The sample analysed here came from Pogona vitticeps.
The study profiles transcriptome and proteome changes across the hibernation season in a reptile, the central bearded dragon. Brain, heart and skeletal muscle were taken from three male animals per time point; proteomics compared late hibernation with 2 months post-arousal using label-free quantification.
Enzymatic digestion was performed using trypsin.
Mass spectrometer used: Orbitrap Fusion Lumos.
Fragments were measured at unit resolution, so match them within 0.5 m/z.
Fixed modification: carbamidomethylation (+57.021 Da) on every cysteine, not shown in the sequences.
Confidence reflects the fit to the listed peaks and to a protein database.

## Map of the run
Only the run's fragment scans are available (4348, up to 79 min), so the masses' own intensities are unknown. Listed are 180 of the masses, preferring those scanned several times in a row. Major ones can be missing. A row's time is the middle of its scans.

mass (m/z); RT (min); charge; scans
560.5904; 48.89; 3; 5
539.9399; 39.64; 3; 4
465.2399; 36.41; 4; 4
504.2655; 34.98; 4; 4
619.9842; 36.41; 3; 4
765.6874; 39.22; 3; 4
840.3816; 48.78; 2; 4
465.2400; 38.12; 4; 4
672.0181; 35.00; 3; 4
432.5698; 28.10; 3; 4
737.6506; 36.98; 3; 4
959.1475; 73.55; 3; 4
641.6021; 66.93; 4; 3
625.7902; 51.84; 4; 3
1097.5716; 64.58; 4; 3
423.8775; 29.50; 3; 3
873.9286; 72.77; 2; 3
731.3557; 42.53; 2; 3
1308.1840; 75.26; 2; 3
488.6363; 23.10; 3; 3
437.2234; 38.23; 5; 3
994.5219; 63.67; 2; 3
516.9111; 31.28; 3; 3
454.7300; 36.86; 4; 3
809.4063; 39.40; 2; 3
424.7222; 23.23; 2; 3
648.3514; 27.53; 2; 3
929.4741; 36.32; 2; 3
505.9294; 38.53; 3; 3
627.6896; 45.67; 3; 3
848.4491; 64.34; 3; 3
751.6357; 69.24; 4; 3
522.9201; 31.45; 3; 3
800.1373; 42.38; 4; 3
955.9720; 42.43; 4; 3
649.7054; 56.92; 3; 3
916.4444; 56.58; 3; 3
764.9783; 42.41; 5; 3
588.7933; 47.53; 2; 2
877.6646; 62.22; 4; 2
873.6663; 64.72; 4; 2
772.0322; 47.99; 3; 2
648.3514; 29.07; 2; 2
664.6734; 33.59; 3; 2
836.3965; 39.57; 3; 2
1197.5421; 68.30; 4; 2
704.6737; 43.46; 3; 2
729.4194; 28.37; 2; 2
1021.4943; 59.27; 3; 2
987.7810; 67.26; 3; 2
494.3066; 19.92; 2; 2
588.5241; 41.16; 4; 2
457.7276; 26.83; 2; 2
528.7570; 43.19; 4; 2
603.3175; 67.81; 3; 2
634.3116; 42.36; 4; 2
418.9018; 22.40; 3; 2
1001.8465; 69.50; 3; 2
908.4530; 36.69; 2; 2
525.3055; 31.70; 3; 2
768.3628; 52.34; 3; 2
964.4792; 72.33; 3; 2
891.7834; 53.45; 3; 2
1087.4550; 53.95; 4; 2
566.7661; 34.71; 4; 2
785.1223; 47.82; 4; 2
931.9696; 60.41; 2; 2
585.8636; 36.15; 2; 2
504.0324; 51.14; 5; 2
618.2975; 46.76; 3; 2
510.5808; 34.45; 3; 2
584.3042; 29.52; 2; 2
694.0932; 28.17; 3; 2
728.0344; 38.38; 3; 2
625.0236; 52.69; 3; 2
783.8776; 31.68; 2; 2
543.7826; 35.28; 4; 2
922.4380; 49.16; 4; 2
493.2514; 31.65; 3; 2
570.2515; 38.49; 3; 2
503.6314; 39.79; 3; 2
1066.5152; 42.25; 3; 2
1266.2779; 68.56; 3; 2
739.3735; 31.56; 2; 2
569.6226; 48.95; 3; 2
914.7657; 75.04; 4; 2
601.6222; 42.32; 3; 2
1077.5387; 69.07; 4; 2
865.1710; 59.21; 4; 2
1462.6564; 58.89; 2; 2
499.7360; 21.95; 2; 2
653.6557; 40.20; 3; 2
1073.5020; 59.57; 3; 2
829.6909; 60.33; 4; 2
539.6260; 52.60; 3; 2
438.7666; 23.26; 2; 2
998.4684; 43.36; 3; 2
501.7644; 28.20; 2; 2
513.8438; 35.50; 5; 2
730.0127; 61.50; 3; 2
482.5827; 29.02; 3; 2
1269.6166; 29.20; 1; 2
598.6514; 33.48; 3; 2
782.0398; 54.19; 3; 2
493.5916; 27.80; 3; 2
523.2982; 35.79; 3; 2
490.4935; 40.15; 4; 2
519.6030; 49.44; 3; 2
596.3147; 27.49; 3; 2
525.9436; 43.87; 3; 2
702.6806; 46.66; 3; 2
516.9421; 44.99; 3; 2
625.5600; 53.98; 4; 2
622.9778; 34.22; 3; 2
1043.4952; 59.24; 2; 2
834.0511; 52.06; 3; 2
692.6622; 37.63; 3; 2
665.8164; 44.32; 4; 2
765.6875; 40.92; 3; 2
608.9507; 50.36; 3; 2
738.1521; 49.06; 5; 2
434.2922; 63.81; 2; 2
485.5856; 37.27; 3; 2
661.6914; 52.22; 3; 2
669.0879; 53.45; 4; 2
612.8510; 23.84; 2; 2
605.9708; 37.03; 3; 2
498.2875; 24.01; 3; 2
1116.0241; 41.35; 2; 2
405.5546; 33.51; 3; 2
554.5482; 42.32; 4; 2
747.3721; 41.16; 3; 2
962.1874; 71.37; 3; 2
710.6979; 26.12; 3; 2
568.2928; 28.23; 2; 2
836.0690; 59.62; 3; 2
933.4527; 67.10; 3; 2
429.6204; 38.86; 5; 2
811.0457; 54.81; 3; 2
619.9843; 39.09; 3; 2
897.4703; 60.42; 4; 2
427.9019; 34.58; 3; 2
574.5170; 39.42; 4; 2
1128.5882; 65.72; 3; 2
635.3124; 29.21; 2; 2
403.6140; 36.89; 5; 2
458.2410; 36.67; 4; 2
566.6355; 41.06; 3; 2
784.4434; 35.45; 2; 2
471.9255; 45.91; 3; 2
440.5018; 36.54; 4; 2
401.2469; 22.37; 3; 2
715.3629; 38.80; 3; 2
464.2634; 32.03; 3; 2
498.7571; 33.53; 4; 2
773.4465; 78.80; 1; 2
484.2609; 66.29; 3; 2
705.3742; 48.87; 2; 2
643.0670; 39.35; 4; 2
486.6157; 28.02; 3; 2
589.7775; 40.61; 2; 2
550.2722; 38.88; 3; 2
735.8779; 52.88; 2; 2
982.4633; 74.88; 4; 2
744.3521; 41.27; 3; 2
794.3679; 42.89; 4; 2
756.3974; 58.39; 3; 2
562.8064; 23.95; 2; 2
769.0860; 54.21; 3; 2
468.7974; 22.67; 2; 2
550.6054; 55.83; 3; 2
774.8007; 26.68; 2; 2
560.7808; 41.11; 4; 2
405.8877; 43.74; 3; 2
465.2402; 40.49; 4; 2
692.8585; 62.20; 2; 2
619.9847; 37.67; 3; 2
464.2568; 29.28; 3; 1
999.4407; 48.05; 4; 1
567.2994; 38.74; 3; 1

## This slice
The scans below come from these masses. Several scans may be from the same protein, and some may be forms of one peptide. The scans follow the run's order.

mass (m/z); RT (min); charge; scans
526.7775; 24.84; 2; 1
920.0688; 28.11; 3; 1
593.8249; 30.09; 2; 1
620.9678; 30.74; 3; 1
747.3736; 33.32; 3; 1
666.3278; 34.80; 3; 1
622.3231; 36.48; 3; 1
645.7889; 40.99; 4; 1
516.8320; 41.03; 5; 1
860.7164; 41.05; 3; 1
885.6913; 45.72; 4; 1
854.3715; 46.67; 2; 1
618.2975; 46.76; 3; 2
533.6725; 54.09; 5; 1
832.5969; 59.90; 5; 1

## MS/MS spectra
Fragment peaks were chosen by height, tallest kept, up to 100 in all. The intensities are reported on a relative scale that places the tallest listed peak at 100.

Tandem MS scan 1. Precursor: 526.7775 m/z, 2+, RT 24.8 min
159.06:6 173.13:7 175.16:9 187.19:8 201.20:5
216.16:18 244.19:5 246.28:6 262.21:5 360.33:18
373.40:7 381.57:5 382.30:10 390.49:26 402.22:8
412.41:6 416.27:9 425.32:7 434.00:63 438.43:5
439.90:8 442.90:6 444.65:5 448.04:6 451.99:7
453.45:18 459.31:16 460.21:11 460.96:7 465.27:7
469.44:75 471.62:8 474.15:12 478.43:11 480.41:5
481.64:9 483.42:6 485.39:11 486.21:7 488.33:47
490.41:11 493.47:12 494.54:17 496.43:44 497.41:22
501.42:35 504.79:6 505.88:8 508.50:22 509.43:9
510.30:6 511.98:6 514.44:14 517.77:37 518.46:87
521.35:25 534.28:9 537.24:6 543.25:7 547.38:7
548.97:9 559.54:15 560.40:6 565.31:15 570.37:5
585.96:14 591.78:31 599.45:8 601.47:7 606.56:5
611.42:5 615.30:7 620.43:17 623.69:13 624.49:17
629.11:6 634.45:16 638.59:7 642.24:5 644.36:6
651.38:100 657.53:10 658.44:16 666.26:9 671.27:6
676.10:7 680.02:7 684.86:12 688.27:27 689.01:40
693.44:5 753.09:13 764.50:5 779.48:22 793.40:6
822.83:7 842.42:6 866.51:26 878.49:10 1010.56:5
First choice: DASKYKANR, 0.99
Peak assignments: 651.38 = y(5) | 469.44 = y(8)^2 | 434.00 = y(7)^2 | 488.33 = y(4) | 517.77 = p-H2O^2 | 866.51 = y(7) | 390.49 = y(6)^2 | 779.48 = y(6) | 360.33 = y(3) | 565.31 = b(5) | 878.49 = b(8) | 175.16 = y(1) | 187.19 = b(2) | 439.90 = b(8)^2 | 402.22 = b(4) | 159.06 = a(2) | 764.50 = b(7) | 693.44 = b(6)

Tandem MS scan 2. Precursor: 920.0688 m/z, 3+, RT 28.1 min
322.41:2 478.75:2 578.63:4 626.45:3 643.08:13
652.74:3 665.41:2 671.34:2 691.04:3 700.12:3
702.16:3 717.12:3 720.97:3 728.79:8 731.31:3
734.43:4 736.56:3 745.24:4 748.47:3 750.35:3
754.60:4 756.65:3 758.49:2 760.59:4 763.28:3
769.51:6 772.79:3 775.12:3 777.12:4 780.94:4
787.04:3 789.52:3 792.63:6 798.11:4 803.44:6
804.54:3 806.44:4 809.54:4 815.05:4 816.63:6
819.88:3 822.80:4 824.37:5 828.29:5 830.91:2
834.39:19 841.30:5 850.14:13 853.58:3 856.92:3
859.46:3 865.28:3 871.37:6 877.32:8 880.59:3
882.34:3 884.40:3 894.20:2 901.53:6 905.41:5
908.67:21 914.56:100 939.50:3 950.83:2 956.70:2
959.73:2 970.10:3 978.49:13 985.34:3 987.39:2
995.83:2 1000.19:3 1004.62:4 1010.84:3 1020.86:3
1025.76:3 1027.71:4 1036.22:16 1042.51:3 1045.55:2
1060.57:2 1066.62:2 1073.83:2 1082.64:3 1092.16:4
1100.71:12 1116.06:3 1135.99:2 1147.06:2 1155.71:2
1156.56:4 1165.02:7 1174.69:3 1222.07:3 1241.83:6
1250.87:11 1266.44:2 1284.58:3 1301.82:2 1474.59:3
First choice: EEGNEEDKENQGDEAQGQQPSQRR, 0.99
Peak assignments: 914.56 = y(16)^2 | 834.39 = y(22)^3 | 1036.22 = y(18)^2 | 850.14 = y(15)^2 | 978.49 = y(17)^2 | 1100.71 = y(19)^2 | 1250.87 = y(22)^2 | 877.32 = y(23)^3 | 728.79 = y(13)^2 or b(13)-H2O^2 | 1474.59 = b(13) | 1155.71 = y(10)

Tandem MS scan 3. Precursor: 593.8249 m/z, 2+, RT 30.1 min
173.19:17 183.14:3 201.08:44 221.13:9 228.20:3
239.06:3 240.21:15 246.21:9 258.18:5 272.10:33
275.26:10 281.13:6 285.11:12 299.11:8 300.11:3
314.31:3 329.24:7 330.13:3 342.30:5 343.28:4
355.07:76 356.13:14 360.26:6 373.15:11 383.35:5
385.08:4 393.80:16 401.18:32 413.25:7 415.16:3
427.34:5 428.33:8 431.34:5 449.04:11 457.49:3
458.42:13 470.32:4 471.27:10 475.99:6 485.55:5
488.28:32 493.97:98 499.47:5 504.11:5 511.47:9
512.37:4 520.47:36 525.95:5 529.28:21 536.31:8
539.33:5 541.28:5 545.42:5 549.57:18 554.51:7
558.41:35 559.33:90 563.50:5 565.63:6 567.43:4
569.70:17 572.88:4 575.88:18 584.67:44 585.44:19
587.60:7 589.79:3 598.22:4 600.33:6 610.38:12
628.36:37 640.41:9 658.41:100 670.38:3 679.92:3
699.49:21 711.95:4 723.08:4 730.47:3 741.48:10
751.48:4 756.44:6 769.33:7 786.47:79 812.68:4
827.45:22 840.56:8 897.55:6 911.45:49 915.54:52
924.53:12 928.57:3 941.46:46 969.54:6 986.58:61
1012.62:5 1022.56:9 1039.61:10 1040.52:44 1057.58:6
First choice: AEAEKVAGANVK, 0.99
Peak assignments: 658.41 = y(7) | 493.97 = y(10)^2 | 559.33 = y(6) | 786.47 = y(8) | 986.58 = y(10) | 915.54 = y(9) | 941.46 = b(10) | 201.08 = b(2) | 584.67 = p-H2O^2 | 1040.52 = b(11) | 628.36 = b(6) | 558.41 = y(11)^2 | 272.10 = b(3) | 488.28 = y(5) | 401.18 = b(4) | 827.45 = b(9) | 699.49 = b(7) | 529.28 = b(5) | 173.19 = a(2) | 393.80 = y(8)^2 | 458.42 = y(9)^2 | 610.38 = b(6)-H2O | 924.53 = b(10)-NH3 | 373.15 = a(4) | 471.27 = y(5)-NH3 or b(10)^2 | 640.41 = y(7)-H2O | 246.21 = y(2) | 1022.56 = b(11)-H2O | 413.25 = y(4)-H2O | 600.33 = a(6) | 756.44 = b(8) | 897.55 = y(9)-H2O | 360.26 = y(3) | 969.54 = y(10)-NH3 | 431.34 = y(4) | 541.28 = y(6)-H2O | 342.30 = y(3)-H2O | 470.32 = y(5)-H2O | 183.14 = b(2)-H2O | 228.20 = y(2)-H2O

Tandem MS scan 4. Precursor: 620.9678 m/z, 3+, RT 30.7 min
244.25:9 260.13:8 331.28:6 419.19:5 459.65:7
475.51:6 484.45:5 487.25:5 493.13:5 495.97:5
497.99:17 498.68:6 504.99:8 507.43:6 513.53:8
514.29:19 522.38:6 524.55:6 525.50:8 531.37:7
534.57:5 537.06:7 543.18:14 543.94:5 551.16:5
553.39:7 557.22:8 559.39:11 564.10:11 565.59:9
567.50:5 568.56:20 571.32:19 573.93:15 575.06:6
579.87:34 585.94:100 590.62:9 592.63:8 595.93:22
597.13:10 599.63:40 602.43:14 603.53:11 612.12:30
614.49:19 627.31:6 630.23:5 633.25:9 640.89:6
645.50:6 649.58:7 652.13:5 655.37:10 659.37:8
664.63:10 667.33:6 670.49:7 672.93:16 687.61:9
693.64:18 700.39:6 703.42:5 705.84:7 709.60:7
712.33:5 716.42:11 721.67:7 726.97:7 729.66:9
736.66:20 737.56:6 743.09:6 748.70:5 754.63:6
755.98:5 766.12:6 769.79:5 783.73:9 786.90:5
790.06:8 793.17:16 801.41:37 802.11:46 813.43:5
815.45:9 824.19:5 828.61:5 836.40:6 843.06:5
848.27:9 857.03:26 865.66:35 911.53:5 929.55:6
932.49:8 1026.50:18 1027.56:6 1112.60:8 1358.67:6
First choice: MQEQRQQESNGTISPK, 0.70
Peak assignments: 585.94 = y(11)-H2O^2 | 801.41 = b(6) or y(14)^2 | 865.66 = y(15)^2 | 672.93 = y(12)^2 | 602.43 = y(6) | 716.42 = y(7) | 655.37 = b(5)-H2O | 244.25 = y(2) | 260.13 = b(2) | 932.49 = y(9) | 331.28 = y(3) | 929.55 = b(7) | 766.12 = b(13)^2 | 911.53 = b(7)-H2O

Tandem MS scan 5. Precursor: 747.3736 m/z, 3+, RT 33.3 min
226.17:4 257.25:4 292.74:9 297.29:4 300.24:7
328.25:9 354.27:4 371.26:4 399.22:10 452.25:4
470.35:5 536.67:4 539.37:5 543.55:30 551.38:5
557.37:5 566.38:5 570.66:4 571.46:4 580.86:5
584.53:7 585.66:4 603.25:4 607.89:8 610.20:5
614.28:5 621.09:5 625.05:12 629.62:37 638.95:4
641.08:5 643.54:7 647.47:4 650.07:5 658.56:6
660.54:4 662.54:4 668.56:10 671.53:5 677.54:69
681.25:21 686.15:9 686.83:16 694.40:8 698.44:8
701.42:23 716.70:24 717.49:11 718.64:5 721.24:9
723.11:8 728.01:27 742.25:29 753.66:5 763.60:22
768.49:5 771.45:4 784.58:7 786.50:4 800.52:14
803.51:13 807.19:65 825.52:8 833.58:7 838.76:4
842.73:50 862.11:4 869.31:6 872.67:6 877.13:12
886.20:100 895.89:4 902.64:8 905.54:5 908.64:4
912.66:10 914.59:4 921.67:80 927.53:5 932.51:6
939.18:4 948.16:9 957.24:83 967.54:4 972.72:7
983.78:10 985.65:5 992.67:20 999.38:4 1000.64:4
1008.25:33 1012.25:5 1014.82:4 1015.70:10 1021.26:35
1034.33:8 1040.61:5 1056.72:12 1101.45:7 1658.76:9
First choice: GAAGAAASASATPPSPGDAEGKRSR, 0.99
Peak assignments: 886.20 = y(18)^2 | 957.24 = y(20)^2 | 921.67 = y(19)^2 | 677.54 = y(13)^2 | 807.19 = y(16)^2 | 842.73 = y(17)^2 | 1021.26 = y(22)^2 | 728.01 = y(14)^2 | 763.60 = y(15)^2 | 681.25 = y(22)^3 | 992.67 = y(21)^2 | 803.51 = y(7) | 1056.72 = y(23)^2 | 877.13 = y(18)-H2O^2 | 668.56 = y(13)-H2O^2 | 399.22 = b(6) | 983.78 = y(21)-H2O^2 | 948.16 = y(20)-H2O^2 | 328.25 = b(5) | 470.35 = b(7) | 557.37 = b(8) | 610.20 = b(9)-H2O | 603.25 = y(5) | 257.25 = b(4)

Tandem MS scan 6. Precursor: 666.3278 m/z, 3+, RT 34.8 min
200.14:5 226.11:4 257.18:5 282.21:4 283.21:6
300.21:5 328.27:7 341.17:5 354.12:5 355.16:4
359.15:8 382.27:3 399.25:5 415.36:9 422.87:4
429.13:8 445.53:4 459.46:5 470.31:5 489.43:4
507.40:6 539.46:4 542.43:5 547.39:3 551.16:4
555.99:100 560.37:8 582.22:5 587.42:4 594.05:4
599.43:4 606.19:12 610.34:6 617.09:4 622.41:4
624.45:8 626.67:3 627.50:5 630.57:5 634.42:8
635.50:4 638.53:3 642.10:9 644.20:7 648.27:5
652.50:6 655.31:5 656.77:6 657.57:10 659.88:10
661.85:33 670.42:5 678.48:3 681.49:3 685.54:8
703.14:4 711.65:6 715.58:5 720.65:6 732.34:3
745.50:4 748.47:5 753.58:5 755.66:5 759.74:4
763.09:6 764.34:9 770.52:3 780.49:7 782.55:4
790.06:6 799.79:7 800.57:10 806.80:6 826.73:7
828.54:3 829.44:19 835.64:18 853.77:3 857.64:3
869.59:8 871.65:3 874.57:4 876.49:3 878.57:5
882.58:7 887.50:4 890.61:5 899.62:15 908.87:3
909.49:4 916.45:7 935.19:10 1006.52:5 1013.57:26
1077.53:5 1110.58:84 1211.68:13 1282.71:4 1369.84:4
Compared with scan 5, the neutral mass is about 243.14 Da lighter. Recurring here: scan 5's b(4), b(5), b(6) and b(7). Shifted by that mass, divided by the ion's charge: that scan's y(7) to 560.37 (y(5) here), y(13)^2 to 555.99 (y(11)^2 here), y(14)^2 to 606.19 (y(12)^2 here), y(15)^2 to 642.10 (y(13)^2 here), y(18)^2 to 764.34 (y(16)^2 here).
First choice: GAAGAAASASATPPSPGDAEGKR, 0.99
Peak assignments: 555.99 = y(11)^2 | 1110.58 = y(11) | 661.85 = b(17)^2 | 1013.57 = y(10) | 829.44 = y(8) | 835.64 = y(18)^2 | 899.62 = y(20)^2 | 1211.68 = y(12) | 606.19 = y(12)^2 | 935.19 = y(21)^2 | 415.36 = y(8)^2 | 764.34 = y(16)^2 | 642.10 = y(13)^2 | 560.37 = y(5) | 916.45 = y(9) | 328.27 = b(5) | 610.34 = b(9)-H2O | 399.25 = b(6) | 470.31 = b(7) | 200.14 = b(3) | 257.18 = b(4) | 887.50 = b(12) | 1282.71 = y(13) | 732.34 = y(7)

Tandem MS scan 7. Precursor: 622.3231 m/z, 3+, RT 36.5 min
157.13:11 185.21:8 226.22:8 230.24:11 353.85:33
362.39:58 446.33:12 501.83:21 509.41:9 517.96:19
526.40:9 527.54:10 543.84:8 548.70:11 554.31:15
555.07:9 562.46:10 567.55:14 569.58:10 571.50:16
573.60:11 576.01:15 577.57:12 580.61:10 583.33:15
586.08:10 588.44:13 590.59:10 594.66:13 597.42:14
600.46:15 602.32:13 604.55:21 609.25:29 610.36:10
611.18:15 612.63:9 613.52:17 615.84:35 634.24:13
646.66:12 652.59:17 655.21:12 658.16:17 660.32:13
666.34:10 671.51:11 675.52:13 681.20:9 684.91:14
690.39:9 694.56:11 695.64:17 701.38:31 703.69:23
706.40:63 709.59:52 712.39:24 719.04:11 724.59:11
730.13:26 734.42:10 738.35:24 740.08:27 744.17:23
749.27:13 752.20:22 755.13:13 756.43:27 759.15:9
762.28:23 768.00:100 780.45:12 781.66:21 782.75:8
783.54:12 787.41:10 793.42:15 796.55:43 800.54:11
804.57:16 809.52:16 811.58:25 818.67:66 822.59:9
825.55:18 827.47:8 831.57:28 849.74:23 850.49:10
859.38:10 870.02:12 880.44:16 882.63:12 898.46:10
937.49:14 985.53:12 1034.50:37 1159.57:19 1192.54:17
First choice: TKAFPKGTPGSSPYSSPR, 0.99
Peak assignments: 818.67 = y(16)^2 | 706.40 = y(6) | 709.59 = y(14)^2 | 1034.50 = y(10) | 353.85 = y(6)^2 | 701.38 = b(14)-H2O^2 | 609.25 = y(5) | 831.57 = b(8) | 712.39 = b(7)-H2O | 517.96 = y(10)^2 | 1159.57 = b(12) | 1192.54 = y(12) | 880.44 = y(8) | 793.42 = y(7) | 937.49 = y(9) | 446.33 = y(4) | 985.53 = b(10) | 882.63 = y(17)^2 | 157.13 = y(1)-H2O | 230.24 = b(2) | 580.61 = b(12)^2 | 610.36 = y(5) isotope

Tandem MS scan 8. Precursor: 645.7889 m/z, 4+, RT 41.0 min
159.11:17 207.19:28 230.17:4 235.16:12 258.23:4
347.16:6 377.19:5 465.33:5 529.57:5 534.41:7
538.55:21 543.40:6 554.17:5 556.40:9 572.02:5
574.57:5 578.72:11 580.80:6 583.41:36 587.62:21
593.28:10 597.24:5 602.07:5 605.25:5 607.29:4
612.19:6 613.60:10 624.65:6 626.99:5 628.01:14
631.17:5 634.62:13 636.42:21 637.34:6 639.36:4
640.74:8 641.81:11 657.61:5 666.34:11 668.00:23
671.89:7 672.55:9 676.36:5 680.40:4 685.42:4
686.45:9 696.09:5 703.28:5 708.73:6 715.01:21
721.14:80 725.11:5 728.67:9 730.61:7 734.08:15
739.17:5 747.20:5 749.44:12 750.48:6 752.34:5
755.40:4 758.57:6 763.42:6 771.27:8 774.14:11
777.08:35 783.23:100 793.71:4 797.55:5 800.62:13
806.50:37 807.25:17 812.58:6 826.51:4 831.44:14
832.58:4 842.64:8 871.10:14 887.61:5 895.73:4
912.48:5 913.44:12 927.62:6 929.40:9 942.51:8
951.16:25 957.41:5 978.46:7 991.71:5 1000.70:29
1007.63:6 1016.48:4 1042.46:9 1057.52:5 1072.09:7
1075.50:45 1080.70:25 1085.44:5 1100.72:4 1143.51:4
First choice: YAWCVCGHSQKQPFCDGSHKK, 0.99
Peak assignments: 721.14 = y(18)^3 | 1075.50 = y(9) | 806.50 = y(20)^3 | 1000.70 = y(17)^2 | 207.19 = a(2) | 1080.70 = y(18)^2 | 951.16 = y(16)^2 | 159.11 = immonium W | 871.10 = y(15)^2 | 831.44 = y(7) | 634.62 = y(16)^3 | 235.16 = b(2) | 774.14 = y(13)^2 | 666.34 = y(11)^2 | 593.28 = y(10)-H2O^2 | 556.40 = y(5) | 842.64 = y(14)^2 | 978.46 = y(8) | 730.61 = y(12)^2 | 1057.52 = y(9)-H2O | 832.58 = y(7) isotope

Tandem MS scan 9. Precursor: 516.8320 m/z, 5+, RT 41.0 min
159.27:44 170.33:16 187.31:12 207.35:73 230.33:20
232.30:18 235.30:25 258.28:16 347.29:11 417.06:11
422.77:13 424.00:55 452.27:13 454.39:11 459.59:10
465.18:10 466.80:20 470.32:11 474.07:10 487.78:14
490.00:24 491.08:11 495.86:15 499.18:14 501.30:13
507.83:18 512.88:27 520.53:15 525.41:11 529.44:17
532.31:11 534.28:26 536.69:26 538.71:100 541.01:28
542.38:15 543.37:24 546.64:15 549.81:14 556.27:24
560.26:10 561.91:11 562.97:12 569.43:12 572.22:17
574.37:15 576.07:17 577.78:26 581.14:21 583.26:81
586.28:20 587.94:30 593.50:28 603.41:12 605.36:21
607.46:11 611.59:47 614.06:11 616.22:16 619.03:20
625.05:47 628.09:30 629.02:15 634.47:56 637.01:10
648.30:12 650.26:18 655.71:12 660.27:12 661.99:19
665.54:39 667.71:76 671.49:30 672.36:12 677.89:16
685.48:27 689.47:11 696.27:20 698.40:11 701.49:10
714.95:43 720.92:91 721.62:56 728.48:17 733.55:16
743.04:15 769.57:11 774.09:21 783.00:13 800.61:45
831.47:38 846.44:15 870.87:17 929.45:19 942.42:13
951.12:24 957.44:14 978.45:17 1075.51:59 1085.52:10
Same neutral mass as scan 8, at another charge and at about the same time. The peaks in common include that scan's y(5), y(7), y(8), y(9), y(13)^2, y(16)^2, y(16)^3 and y(18)^3.
First choice: YAWCVCGHSQKQPFCDGSHKK, 0.99
Peak assignments: 720.92 = y(18)^3 | 667.71 = y(17)^3 | 1075.51 = y(9) | 634.47 = y(16)^3 | 625.05 = b(10)^2 | 159.27 = immonium W | 831.47 = y(7) | 671.49 = y(6) | 235.30 = b(2) | 556.27 = y(5) | 951.12 = y(16)^2 | 581.14 = b(4) or y(15)^3 | 774.09 = y(13)^2 | 978.45 = y(8) | 499.18 = y(4) | 672.36 = y(6) isotope | 689.47 = b(11)^2

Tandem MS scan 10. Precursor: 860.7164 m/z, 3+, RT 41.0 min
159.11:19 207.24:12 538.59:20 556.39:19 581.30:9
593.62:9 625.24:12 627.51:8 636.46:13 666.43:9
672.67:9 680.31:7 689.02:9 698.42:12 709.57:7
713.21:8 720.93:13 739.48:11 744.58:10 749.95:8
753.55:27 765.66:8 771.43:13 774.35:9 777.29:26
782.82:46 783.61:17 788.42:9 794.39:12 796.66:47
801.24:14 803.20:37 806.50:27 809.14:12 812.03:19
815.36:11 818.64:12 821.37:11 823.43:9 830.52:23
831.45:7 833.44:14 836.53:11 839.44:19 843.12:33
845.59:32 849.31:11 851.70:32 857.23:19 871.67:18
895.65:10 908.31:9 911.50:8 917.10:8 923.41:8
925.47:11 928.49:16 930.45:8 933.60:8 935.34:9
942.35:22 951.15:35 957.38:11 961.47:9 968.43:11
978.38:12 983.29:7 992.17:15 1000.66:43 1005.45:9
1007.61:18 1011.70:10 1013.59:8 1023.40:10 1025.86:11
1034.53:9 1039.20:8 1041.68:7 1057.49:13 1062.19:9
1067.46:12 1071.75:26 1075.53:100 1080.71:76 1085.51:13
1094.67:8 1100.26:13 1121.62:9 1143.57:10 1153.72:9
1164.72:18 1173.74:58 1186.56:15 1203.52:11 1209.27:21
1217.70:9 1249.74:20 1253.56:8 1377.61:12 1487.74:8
Same neutral mass as scan 8, in a different charge state and at about the same time. Shared peaks include that scan's y(8), y(9), y(11)^2, y(13)^2, y(16)^2, y(17)^2, y(18)^2 and y(18)^3.
First choice: YAWCVCGHSQKQPFCDGSHKK, 0.99
Peak assignments: 1075.53 = y(9) | 1080.71 = y(18)^2 | 1173.74 = y(19)^2 | 782.82 = y(19)^3 | 1000.66 = y(17)^2 | 951.15 = y(16)^2 | 753.55 = b(12)^2 | 159.11 = immonium W | 556.39 = y(5) | 1057.49 = y(9)-H2O | 720.93 = y(18)^3 | 1377.61 = b(11) | 978.38 = y(8) | 625.24 = b(10)^2 | 1203.52 = y(10) | 744.58 = b(12)-H2O^2 | 1121.62 = b(9) | 1217.70 = b(20)^2 | 961.47 = y(8)-NH3 | 774.35 = y(13)^2 | 1153.72 = b(19)^2 | 581.30 = b(4) | 666.43 = y(11)^2 | 1034.53 = b(8) | 1487.74 = b(12)-H2O | 1041.68 = b(17)^2 | 680.31 = b(5)

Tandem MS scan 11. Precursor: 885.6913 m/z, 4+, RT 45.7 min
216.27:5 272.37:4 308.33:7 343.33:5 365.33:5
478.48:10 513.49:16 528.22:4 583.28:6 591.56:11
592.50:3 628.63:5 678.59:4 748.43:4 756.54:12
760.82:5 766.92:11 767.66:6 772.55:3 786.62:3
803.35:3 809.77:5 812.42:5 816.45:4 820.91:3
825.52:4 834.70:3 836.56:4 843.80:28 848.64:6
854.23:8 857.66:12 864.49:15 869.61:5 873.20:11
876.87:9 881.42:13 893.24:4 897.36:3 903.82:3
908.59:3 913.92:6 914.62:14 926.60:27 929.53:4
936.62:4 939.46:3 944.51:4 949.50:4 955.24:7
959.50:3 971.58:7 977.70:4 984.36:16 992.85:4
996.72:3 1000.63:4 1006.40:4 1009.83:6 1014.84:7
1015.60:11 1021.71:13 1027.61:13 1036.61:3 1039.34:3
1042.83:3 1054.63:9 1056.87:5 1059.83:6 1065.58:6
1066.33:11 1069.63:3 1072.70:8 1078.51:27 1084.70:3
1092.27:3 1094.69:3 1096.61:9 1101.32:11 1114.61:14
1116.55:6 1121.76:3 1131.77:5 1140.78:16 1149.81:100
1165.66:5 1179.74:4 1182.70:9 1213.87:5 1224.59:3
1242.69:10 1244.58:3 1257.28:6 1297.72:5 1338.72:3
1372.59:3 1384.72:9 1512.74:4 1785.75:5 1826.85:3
First choice: LGHGLLSGEYSKPATSDGEQQSDQKGIQDGIAPR, 0.99
Peak assignments: 1149.81 = y(22)^2 | 1078.51 = b(21)^2 or y(31)^3 | 926.60 = y(9) | 513.49 = y(5) | 1140.78 = y(22)-H2O^2 | 864.49 = b(9) | 1114.61 = b(11) | 1021.71 = y(29)^3 | 1027.61 = b(10) | 881.42 = p-H2O^4 | 756.54 = y(7) or b(15)^2 | 857.66 = b(17)^2 | 766.92 = y(22)^3 | 1101.32 = y(21)^2 | 591.56 = b(6) | 1242.69 = b(12) | 478.48 = b(5) | 1054.63 = y(10) | 1182.70 = y(11) | 1384.72 = y(13) | 1096.61 = b(11)-H2O | 308.33 = b(3) | 1257.28 = y(24)^2 | 1065.58 = y(20)^2 | 1165.66 = y(11)-NH3 | 1297.72 = y(12) | 869.61 = y(8) | 1213.87 = y(23)^2 | 343.33 = y(3) | 365.33 = b(4) | 1179.74 = b(23)^2 | 678.59 = b(7) | 272.37 = y(2) | 836.56 = a(9) | 908.59 = y(9)-H2O | 592.50 = b(6) isotope | 1338.72 = y(25)^2

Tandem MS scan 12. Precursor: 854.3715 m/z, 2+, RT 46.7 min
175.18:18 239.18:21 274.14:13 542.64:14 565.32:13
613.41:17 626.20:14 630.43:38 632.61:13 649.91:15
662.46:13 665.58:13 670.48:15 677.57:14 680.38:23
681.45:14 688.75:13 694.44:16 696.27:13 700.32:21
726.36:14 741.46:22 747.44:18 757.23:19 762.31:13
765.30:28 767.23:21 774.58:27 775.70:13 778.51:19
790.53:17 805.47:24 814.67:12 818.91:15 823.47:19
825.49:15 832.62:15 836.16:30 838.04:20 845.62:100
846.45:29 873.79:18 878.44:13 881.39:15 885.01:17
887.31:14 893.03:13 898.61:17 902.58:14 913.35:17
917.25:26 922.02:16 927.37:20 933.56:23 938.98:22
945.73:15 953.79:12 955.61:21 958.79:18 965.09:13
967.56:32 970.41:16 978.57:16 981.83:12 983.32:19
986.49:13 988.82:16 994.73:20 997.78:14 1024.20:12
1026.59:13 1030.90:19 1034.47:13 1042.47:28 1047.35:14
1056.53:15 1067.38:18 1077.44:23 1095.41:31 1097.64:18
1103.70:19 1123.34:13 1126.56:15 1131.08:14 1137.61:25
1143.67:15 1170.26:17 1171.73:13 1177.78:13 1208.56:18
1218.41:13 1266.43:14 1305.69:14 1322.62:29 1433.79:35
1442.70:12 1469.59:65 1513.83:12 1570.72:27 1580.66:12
First choice: HTFNIQDGDDFQDR, 0.99
Peak assignments: 845.62 = p-H2O^2 | 1469.59 = y(12) | 967.56 = y(8) | 1095.41 = y(9) | 1322.62 = y(11) | 1570.72 = y(13) | 680.38 = y(5) | 1077.44 = y(9)-H2O | 741.46 = b(6) | 239.18 = b(2) | 175.18 = y(1) | 1208.56 = y(10) | 613.41 = b(5) | 1143.67 = b(10) | 565.32 = y(4)

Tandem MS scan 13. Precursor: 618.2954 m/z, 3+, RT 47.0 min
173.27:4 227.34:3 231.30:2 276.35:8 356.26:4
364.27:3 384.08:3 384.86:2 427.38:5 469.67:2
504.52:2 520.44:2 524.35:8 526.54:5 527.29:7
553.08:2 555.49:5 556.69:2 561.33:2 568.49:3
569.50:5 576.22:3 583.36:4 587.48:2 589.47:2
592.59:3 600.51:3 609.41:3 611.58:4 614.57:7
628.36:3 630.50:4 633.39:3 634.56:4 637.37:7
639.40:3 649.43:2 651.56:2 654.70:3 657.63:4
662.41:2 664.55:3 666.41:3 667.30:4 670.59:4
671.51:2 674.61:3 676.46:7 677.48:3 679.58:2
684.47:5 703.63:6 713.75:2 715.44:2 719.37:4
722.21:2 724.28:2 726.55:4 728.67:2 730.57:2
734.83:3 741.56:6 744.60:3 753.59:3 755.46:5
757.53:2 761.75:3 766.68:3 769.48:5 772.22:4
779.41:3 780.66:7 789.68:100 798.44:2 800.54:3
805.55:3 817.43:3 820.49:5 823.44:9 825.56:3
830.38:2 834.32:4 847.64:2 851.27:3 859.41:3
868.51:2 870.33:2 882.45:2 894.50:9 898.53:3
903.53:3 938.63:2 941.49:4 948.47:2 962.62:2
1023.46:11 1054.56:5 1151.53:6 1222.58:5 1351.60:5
First choice: FKPEEAKEAWLCGCK, 0.99
Peak assignments: 789.68 = y(13)^2 | 1023.46 = y(8) | 894.50 = y(7) | 823.44 = y(6) | 276.35 = b(2) | 524.35 = y(4) | 637.37 = y(5) | 1151.53 = y(9) | 1222.58 = y(10) | 1351.60 = y(11) | 364.27 = y(3) | 830.38 = b(7)

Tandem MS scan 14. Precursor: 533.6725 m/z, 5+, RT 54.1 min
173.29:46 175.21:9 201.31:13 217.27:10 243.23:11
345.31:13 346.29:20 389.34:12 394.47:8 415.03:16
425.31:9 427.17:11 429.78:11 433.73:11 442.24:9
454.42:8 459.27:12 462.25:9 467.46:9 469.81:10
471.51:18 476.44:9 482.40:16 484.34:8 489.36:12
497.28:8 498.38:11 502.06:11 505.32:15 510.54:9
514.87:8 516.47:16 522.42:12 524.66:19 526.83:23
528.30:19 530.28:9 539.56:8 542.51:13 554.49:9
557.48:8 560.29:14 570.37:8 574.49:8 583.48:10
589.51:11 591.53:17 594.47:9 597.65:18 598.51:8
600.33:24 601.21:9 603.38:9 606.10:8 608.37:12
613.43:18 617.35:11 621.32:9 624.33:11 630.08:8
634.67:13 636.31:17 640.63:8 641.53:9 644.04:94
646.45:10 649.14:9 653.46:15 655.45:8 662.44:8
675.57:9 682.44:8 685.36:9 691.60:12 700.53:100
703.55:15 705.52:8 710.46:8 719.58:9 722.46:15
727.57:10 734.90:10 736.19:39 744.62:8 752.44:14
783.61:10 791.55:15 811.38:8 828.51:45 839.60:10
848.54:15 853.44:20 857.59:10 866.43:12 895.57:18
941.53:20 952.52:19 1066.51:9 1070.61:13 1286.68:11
First choice: TVQQHQMVNQALSEEIKSMHGLR, 0.99
Peak assignments: 700.53 = y(6) or y(12)^2 | 644.04 = y(11)^2 | 173.29 = a(2) or y(3)^2 | 828.51 = y(7) | 736.19 = y(13)^2 | 853.44 = b(7) | 941.53 = y(8) | 952.52 = b(8) | 613.43 = y(5) | 482.40 = y(4) | 722.46 = b(6) | 345.31 = y(3) | 201.31 = b(2) | 1070.61 = y(9) | 1286.68 = y(11) | 1066.51 = b(9) | 530.28 = p-H2O^5 | 594.47 = b(5) | 175.21 = y(1) | 682.44 = y(6)-H2O

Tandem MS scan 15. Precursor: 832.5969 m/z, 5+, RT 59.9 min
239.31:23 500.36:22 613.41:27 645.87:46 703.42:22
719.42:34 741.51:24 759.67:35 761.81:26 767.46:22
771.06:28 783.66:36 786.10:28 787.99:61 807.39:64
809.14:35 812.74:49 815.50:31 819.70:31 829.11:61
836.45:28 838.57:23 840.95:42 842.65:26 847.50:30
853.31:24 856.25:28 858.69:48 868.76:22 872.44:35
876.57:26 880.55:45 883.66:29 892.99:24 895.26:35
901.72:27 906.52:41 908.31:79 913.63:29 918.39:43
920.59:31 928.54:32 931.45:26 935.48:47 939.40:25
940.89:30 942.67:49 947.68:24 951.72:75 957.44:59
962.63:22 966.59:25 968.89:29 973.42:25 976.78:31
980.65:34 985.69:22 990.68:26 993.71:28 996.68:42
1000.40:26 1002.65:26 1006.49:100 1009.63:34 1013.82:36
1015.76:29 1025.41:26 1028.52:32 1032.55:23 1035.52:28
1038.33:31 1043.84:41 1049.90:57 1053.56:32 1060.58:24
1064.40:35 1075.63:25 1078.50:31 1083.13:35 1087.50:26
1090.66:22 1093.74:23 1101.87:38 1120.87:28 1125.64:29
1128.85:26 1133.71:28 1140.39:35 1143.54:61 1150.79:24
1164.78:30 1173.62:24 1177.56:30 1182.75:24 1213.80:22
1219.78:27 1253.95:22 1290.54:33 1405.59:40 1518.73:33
Against scan 12, the neutral mass is about 2451.22 Da heavier. The peaks in common include that scan's b(2), b(5) and b(6).
First choice: HTFNIQDGDDFQDRVLKSQTPVVIDFHAQWCGPCK, 0.99
Peak assignments: 1006.49 = y(8) | 951.72 = b(16)^2 | 807.39 = y(6) | 829.11 = p-H2O^5 | 1143.54 = y(9) or b(10) | 957.44 = y(24)^3 or b(25)^3 | 935.48 = y(7) | 645.87 = b(11)^2 or y(10)^2 | 1405.59 = y(11) | 1083.13 = y(27)^3 | 1140.39 = y(29)^3 | 1290.54 = b(11) or y(10) | 1518.73 = y(12) | 1028.52 = b(9) | 1015.76 = b(17)^2 | 613.41 = b(5) | 1075.63 = b(28)^3 | 741.51 = b(6) | 1173.62 = b(20)^2 | 239.31 = b(2) | 703.42 = y(11)^2 | 500.36 = b(4) | 767.46 = b(13)^2

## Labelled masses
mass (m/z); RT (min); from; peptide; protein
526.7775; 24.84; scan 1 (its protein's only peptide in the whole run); DASKYKANR; PDK3 (rests on one peptide)
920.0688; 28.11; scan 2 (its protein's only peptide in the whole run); EEGNEEDKENQGDEAQGQQPSQRR; YBX1 (rests on one peptide)
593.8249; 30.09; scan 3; AEAEKVAGANVK; ATP5F1E
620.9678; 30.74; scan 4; MQEQRQQESNGTISPK (uncertain); LMOD2, if the peptide is right
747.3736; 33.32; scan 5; GAAGAAASASATPPSPGDAEGKRSR; LANCL2
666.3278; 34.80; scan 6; GAAGAAASASATPPSPGDAEGKR; LANCL2
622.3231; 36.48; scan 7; TKAFPKGTPGSSPYSSPR; LMOD2
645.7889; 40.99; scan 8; YAWCVCGHSQKQPFCDGSHKK; CISD3
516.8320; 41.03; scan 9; YAWCVCGHSQKQPFCDGSHKK; CISD3
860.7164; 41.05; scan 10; YAWCVCGHSQKQPFCDGSHKK; CISD3
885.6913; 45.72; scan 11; LGHGLLSGEYSKPATSDGEQQSDQKGIQDGIAPR; USP5
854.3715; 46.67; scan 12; HTFNIQDGDDFQDR; TXN2
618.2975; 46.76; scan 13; FKPEEAKEAWLCGCK; CISD3
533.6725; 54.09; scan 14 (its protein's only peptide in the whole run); TVQQHQMVNQALSEEIKSMHGLR; BOLA3 (rests on one peptide)
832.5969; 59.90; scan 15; HTFNIQDGDDFQDRVLKSQTPVVIDFHAQWCGPCK; TXN2

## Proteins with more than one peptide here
- Scans 5 and 6: 2 peptides of LanC-like protein 2 (LANCL2, A0A6J0U2G4). These scans cover residues 35-59 of its 465 residues.
- Scans 8, 9, 10 and 13: 2 peptides of CDGSH iron-sulfur domain-containing protein 3, mitochondrial (CISD3, A0A6J0T2S2). These scans cover residues 79-99 and 109-123 of its 151 residues.
- Scans 12 and 15: 2 peptides of Thioredoxin, mitochondrial isoform X1 (TXN2, A0ABM5GEU5). These scans cover residues 78-112 of its 185 residues.